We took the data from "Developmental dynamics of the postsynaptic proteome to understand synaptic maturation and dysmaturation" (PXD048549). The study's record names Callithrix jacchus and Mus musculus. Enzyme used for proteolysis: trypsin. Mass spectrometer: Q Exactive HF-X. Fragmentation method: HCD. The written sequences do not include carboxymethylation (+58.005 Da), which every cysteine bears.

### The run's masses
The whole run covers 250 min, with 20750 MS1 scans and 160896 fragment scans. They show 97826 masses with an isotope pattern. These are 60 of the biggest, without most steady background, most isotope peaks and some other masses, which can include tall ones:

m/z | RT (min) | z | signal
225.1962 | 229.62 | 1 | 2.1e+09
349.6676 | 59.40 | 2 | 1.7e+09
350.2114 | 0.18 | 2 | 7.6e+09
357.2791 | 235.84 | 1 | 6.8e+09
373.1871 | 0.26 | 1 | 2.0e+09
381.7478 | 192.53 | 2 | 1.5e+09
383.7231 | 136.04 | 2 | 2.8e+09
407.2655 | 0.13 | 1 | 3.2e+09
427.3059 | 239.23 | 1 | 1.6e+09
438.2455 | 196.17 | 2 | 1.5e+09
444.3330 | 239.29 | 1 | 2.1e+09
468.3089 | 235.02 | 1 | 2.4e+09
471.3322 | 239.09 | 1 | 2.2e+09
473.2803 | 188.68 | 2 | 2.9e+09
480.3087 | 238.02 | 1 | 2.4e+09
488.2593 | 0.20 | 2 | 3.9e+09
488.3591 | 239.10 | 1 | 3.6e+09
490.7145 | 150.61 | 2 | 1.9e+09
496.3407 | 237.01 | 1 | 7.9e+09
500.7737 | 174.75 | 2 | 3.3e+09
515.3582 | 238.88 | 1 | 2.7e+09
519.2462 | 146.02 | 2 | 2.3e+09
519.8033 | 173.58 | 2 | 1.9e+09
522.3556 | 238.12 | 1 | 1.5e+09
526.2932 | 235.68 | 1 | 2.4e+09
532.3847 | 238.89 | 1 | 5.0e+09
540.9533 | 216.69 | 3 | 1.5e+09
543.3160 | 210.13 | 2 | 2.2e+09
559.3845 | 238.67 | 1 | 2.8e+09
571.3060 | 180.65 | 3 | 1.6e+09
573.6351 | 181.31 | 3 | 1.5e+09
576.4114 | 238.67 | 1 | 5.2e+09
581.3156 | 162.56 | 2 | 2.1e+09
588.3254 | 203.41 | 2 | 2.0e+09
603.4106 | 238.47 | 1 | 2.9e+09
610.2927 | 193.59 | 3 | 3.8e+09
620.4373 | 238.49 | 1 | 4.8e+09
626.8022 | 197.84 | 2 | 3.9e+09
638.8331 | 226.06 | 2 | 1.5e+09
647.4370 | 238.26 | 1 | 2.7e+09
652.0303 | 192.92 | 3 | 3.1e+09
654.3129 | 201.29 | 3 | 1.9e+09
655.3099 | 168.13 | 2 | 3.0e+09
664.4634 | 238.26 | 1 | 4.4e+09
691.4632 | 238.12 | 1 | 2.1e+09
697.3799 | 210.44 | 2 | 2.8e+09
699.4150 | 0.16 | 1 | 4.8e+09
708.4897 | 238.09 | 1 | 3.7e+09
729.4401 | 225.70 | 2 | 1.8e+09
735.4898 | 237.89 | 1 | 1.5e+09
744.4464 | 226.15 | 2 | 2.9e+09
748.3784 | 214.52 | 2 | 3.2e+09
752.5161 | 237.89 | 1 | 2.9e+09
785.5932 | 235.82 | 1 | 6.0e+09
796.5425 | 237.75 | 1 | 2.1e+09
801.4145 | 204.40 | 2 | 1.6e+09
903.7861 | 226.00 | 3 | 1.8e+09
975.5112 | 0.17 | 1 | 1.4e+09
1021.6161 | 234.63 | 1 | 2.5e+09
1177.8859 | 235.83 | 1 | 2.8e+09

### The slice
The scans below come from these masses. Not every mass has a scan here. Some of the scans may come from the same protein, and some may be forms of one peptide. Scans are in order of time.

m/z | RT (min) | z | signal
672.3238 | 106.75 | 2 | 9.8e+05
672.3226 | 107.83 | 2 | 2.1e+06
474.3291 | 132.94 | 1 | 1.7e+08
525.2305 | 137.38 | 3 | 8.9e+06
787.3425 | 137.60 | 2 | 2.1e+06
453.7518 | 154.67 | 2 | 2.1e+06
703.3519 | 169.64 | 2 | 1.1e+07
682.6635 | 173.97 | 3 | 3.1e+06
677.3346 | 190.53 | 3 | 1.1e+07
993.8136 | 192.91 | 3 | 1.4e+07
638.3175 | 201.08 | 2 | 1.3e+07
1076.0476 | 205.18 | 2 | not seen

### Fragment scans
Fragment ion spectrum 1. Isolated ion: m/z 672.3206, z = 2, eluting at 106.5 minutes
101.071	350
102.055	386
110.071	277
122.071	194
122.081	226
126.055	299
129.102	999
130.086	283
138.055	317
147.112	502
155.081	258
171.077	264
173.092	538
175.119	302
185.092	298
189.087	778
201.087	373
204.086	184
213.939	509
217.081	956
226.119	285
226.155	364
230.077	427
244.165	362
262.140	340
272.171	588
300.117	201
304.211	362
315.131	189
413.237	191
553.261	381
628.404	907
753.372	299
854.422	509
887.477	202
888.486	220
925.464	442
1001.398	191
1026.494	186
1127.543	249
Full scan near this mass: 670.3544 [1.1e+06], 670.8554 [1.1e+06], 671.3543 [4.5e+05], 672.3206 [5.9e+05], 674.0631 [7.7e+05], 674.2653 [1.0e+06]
Fragment matches:
- imm. Q, 101.071
- imm. E, 102.055
- y1-H2O, 129.102
- y1-NH3, 130.086
- y1, 147.112
- a2, 189.087
- b2, 217.081
- y2, 262.140
- b3-H2O, 300.117
- y4, 553.261
- y6, 753.372
- y7, 854.422
- y8, 925.464
- y9, 1026.494
- y10, 1127.543
Proposed peptide: SETTATSLYQDK, secure
From: Microtubule associated protein 1B (MAP1B, F6RH40)

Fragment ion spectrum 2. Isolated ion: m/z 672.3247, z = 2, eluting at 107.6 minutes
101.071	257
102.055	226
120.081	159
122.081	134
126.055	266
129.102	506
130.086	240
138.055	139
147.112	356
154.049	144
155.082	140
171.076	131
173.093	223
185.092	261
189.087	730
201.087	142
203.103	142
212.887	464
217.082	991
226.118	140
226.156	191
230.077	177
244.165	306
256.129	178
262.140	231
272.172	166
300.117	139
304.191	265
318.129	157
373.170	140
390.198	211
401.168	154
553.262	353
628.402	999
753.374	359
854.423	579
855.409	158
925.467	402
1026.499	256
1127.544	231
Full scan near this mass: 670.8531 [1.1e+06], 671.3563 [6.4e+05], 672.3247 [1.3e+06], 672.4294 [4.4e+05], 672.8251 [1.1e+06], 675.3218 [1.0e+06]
The same precursor as scan 1. Recurring here: that scan's y1, y2, y4, y6, y7, y8, y9 and y10.
Fragment matches:
- imm. Q, 101.071
- imm. E, 102.055
- y1-H2O, 129.102
- y1-NH3, 130.086
- y1, 147.112
- int TA-H2O, 155.082
- int TA, 173.093
- int TT-H2O, 185.092
- a2, 189.087
- int TT, 203.103
- b2, 217.082
- y2, 262.140
- b3-H2O, 300.117
- b3, 318.129
- y3-NH3, 373.170
- y3, 390.198
- b4-H2O, 401.168
- y4, 553.262
- y6, 753.374
- y7, 854.423
- y8, 925.467
- y9, 1026.499
- y10, 1127.544
Proposed peptide: SETTATSLYQDK, probable
From: Microtubule associated protein 1B (MAP1B, F6RH40)

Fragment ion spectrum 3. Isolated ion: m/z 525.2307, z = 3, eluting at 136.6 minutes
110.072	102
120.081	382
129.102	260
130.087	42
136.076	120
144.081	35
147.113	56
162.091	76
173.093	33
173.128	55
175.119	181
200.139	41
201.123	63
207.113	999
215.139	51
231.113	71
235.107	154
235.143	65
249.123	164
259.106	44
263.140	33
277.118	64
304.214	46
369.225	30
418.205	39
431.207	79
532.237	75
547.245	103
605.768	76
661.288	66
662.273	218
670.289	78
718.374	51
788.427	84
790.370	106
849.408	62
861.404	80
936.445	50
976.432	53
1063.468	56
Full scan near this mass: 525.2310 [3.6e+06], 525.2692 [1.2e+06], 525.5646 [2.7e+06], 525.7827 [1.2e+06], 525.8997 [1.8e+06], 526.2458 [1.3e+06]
Fragment matches:
- imm. F, 120.081
- y1, 175.119
- int AK, 200.139
- a2, 207.113
- b2, 235.107
- int FE-CO, 249.123
- int FE-H2O, 259.106
- int FE, 277.118
- y3, 418.205
- y7²⁺, 431.207
- y9²⁺, 532.237
- y4, 547.245
- y10²⁺, 605.768
- y11-H2O²⁺, 661.288
- y5, 662.273
- y11²⁺, 670.289
- y6, 790.370
- y7, 861.404
- y8, 976.432
- y9, 1063.468
Proposed peptide: SFEFSDAKDENER, secure
From: Microtubule associated protein 1B (MAP1B, F6RH40)

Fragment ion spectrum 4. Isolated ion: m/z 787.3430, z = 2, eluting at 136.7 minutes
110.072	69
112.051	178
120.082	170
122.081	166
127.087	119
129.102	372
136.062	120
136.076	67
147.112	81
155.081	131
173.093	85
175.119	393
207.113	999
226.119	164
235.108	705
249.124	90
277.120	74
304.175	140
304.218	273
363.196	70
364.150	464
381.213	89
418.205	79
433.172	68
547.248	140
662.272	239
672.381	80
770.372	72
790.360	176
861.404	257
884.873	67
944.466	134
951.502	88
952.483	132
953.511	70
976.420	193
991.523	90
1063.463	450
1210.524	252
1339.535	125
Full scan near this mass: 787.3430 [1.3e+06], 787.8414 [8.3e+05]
Same neutral mass as scan 3, at another charge and at about the same time. Shared peaks include scan 3's b2, y1, y3, y4, y5, y6, y7 and y9.
Fragment matches:
- imm. F, 120.082
- y1, 175.119
- a2, 207.113
- b2, 235.108
- b3, 364.150
- y3, 418.205
- y4, 547.248
- y5, 662.272
- y6, 790.360
- y7, 861.404
- y9, 1063.463
- y10, 1210.524
Proposed peptide: SFEFSDAKDENER, secure
From: Microtubule associated protein 1B (MAP1B, F6RH40)

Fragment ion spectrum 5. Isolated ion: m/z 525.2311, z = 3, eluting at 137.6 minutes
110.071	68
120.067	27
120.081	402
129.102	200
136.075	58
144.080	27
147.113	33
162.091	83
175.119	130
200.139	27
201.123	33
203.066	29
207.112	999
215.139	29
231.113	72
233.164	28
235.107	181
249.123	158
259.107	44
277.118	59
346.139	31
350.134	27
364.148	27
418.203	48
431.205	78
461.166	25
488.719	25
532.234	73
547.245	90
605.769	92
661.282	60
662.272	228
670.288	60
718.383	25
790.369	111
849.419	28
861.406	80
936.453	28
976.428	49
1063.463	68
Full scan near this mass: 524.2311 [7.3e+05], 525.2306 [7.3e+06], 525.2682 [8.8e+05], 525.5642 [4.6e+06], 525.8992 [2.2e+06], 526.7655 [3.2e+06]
The same neutral mass as scan 4, in a different charge state. Shared peaks include scan 4's b3, y1, y3, y4, y5, y6, y7 and y9.
Fragment matches:
- imm. F, 120.081
- y1, 175.119
- int AK, 200.139
- int SD, 203.066
- a2, 207.112
- b2, 235.107
- int FE-CO, 249.123
- int FE-H2O, 259.107
- int FE, 277.118
- b3-H2O, 346.139
- int FSD, 350.134
- b3, 364.148
- y3, 418.203
- y7²⁺, 431.205
- y8²⁺, 488.719
- y9²⁺, 532.234
- y4, 547.245
- y10²⁺, 605.769
- y11-H2O²⁺, 661.282
- y5, 662.272
- y11²⁺, 670.288
- y6, 790.369
- y7, 861.406
- y8, 976.428
- y9, 1063.463
Proposed peptide: SFEFSDAKDENER, secure
From: Microtubule associated protein 1B (MAP1B, F6RH40)

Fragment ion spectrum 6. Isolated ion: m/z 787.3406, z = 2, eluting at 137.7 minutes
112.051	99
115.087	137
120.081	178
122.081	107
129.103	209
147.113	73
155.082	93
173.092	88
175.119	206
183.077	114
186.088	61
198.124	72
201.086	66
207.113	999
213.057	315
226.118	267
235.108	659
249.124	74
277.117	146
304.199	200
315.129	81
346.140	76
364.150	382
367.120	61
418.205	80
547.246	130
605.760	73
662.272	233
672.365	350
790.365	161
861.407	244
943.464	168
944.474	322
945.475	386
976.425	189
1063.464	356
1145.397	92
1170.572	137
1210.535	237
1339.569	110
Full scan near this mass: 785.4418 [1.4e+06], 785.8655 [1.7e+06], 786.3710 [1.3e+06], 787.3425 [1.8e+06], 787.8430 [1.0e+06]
The same neutral mass as scan 3, at another charge. Recurring here: that scan's y3, y4, y5, y6, y7, y8, y9 and y10²⁺.
Fragment matches:
- imm. F, 120.081
- y1, 175.119
- a2, 207.113
- b2, 235.108
- int FE-CO, 249.124
- int FE, 277.117
- b3-H2O, 346.140
- b3, 364.150
- y3, 418.205
- y4, 547.246
- y10²⁺, 605.760
- y5, 662.272
- y6, 790.365
- y7, 861.407
- y8, 976.425
- y9, 1063.464
- y10, 1210.535
- y11, 1339.569
Proposed peptide: SFEFSDAKDENER, secure
From: Microtubule associated protein 1B (MAP1B, F6RH40)

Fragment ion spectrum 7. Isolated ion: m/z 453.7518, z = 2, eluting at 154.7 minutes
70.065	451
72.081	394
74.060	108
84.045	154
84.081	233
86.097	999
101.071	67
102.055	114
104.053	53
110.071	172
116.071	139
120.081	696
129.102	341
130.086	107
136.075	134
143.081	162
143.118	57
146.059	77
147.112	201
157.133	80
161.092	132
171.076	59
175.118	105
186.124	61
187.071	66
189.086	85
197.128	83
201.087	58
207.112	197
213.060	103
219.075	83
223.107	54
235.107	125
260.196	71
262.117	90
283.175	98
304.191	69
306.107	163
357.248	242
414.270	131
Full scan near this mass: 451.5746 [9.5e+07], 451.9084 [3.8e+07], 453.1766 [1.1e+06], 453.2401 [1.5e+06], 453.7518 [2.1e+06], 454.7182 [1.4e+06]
Fragment matches:
- imm. P, 70.065
- imm. V, 72.081
- imm. T, 74.060
- imm. K-NH3, 84.081
- imm. L/I, 86.097
- imm. F, 120.081
- y1-H2O, 129.102
- y1-NH3, 130.086
- y1, 147.112
- a2, 161.092
- b2-H2O, 171.076
- b2, 189.086
- int VP, 197.128
- y2, 260.196
- y3, 357.248
Proposed peptide: STDFVPIK, secure
From: Microtubule associated protein 1B (MAP1B, F6RH40)

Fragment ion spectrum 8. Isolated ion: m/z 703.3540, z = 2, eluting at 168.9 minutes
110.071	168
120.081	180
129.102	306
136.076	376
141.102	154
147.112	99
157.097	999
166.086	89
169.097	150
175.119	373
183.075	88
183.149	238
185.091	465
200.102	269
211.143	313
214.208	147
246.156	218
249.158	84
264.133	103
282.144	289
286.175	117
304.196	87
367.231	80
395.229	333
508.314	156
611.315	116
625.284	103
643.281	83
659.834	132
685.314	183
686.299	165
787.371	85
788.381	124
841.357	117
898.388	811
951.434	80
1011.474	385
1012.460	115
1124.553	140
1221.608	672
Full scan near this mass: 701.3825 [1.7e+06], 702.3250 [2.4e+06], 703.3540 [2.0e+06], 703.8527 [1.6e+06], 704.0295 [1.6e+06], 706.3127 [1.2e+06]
Fragment matches:
- imm. Y, 136.076
- a2, 157.097
- y1, 175.119
- int PL-CO, 183.149
- b2, 185.091
- int PL, 211.143
- b3-H2O, 264.133
- b3, 282.144
- a4, 367.231
- b4, 395.229
- b5, 508.314
- y11²⁺, 611.315
- y5, 625.284
- y12²⁺, 659.834
- y7, 841.357
- y8, 898.388
- y9, 1011.474
- y10, 1124.553
- y11, 1221.608
Proposed peptide: SPPLIGSESAYER, secure
From: Microtubule associated protein 1B (MAP1B, F6RH40)

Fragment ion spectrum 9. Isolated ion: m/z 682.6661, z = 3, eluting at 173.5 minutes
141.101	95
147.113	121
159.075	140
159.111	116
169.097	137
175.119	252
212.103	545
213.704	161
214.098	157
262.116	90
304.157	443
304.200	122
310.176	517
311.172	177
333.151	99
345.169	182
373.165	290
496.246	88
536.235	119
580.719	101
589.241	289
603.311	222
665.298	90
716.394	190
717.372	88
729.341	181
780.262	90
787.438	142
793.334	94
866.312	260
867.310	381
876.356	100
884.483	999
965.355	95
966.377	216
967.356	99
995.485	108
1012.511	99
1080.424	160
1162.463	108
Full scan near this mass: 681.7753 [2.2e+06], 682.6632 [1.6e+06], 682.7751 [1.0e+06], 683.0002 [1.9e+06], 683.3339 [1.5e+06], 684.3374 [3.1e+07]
Fragment matches:
- y1, 175.119
- y5, 603.311
- y6, 716.394
- b7, 729.341
- y7, 787.438
- y8, 884.483
Proposed peptide: KIDDGEAM(ox)SAQPALALDER, probable
From: Microtubule associated protein 1B (MAP1B, F6RH40)

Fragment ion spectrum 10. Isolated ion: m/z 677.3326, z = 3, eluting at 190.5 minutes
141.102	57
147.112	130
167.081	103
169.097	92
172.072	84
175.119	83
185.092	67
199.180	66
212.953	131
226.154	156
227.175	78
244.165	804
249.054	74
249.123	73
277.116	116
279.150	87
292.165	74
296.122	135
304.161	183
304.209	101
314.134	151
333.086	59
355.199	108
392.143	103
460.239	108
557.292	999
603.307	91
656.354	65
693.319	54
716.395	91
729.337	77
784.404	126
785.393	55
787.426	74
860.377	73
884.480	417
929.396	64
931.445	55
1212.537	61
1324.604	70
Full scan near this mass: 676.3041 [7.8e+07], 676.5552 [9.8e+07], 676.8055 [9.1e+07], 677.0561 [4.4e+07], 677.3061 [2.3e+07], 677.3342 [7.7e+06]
Compared with scan 9, this peptide measures about 16.00 Da lighter. Recurring here: that scan's b7, y1, y5, y6, y7 and y8.
Fragment matches:
- y1, 175.119
- y2, 304.161
- y5, 603.307
- y6, 716.395
- b7, 729.337
- y7, 787.426
- b8, 860.377
- y8, 884.480
- b9-H2O, 929.396
Proposed peptide: KIDDGEAMSAQPALALDER, probable
From: Microtubule associated protein 1B (MAP1B, F6RH40)
Probably mixed in: YKDSAQKEEMIFEDCGNVPSEPK/4 at m/z 676.30, with y1 147.112, y2 244.165, b2 292.165, y4 460.239, y5 557.292, y6 656.354, b6 693.319

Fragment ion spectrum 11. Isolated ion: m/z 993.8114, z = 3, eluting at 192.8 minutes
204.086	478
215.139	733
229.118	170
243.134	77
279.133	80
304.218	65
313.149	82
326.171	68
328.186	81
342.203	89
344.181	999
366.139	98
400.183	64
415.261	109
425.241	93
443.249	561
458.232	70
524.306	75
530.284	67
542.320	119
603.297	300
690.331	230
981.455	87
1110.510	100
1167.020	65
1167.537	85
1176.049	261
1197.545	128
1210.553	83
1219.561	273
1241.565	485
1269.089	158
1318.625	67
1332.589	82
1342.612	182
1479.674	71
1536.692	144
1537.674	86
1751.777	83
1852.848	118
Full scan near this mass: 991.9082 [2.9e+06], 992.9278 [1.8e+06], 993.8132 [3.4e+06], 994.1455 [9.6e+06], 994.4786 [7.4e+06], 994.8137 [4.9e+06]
Fragment matches:
- b2, 215.139
- int EV, 229.118
- int LE, 243.134
- int PSQ, 313.149
- b3-H2O, 326.171
- int EVV, 328.186
- int LEV, 342.203
- b3, 344.181
- int SPSQ, 400.183
- b4-H2O, 425.241
- b4, 443.249
- b5-H2O, 524.306
- b5, 542.320
- y5, 603.297
- y6, 690.331
- y8, 981.455
- y22-NH3²⁺, 1167.537
- y22²⁺, 1176.049
- y23-H2O²⁺, 1210.553
- y23²⁺, 1219.561
- y10, 1241.565
- y24²⁺, 1269.089
- y25²⁺, 1318.625
- y11, 1342.612
- y12, 1479.674
- y13, 1536.692
- y16, 1751.777
- y17, 1852.848
Proposed peptide: TLEVVSPSQSVTGSAGHTPYYQSPTEEK, secure
From: Microtubule associated protein 1B (MAP1B, F6RH40)

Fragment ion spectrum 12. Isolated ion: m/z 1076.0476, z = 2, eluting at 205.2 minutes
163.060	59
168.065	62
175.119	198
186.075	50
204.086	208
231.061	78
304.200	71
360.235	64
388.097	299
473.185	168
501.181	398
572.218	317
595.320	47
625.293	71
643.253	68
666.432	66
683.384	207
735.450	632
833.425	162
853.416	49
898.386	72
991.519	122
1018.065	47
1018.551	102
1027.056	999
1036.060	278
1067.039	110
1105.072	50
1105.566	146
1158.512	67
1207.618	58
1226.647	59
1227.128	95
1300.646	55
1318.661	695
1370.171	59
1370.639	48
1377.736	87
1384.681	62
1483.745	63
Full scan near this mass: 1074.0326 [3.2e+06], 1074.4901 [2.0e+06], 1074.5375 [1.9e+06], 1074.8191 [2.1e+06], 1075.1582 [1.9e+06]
Compared with scan 8, the neutral mass is about 745.39 Da heavier. Recurring here: that scan's y1, y5 and y8.
Fragment matches:
- y1, 175.119
- y5, 625.293
- b6, 666.432
- b7-H3PO4, 735.450
- b7, 833.425
- y8, 898.386
- prec-H3PO4²⁺, 1027.056
- prec-H2O²⁺, 1067.039
- y12-H2O, 1300.646
- y12, 1318.661
Proposed peptide: VLSPLRS(ph)PPLIGSESAYER, probable
From: Microtubule associated protein 1B (MAP1B, F6RH40)

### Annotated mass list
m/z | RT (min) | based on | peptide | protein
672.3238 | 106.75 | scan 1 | SETTATSLYQDK | MAP1B
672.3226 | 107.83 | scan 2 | SETTATSLYQDK | MAP1B
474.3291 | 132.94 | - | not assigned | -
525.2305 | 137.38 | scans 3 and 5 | SFEFSDAKDENER | MAP1B
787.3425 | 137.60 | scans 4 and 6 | SFEFSDAKDENER | MAP1B
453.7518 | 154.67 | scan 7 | STDFVPIK | MAP1B
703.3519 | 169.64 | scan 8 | SPPLIGSESAYER | MAP1B
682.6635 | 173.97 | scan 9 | KIDDGEAM(ox)SAQPALALDER | MAP1B
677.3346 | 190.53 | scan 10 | KIDDGEAMSAQPALALDER | MAP1B
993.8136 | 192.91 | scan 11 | TLEVVSPSQSVTGSAGHTPYYQSPTEEK | MAP1B
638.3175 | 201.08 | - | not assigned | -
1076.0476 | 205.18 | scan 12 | VLSPLRS(ph)PPLIGSESAYER | MAP1B

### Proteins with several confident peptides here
- Scans 1, 2, 3, 4, 5, 6, 7, 8, 9, 10, 11 and 12: 7 peptides of Microtubule associated protein 1B (MAP1B, F6RH40). These scans cover residues 1189-1216, 1234-1246, 1266-1284, 1318-1329, 1334-1341 and 1349-1367 of its 2339 residues.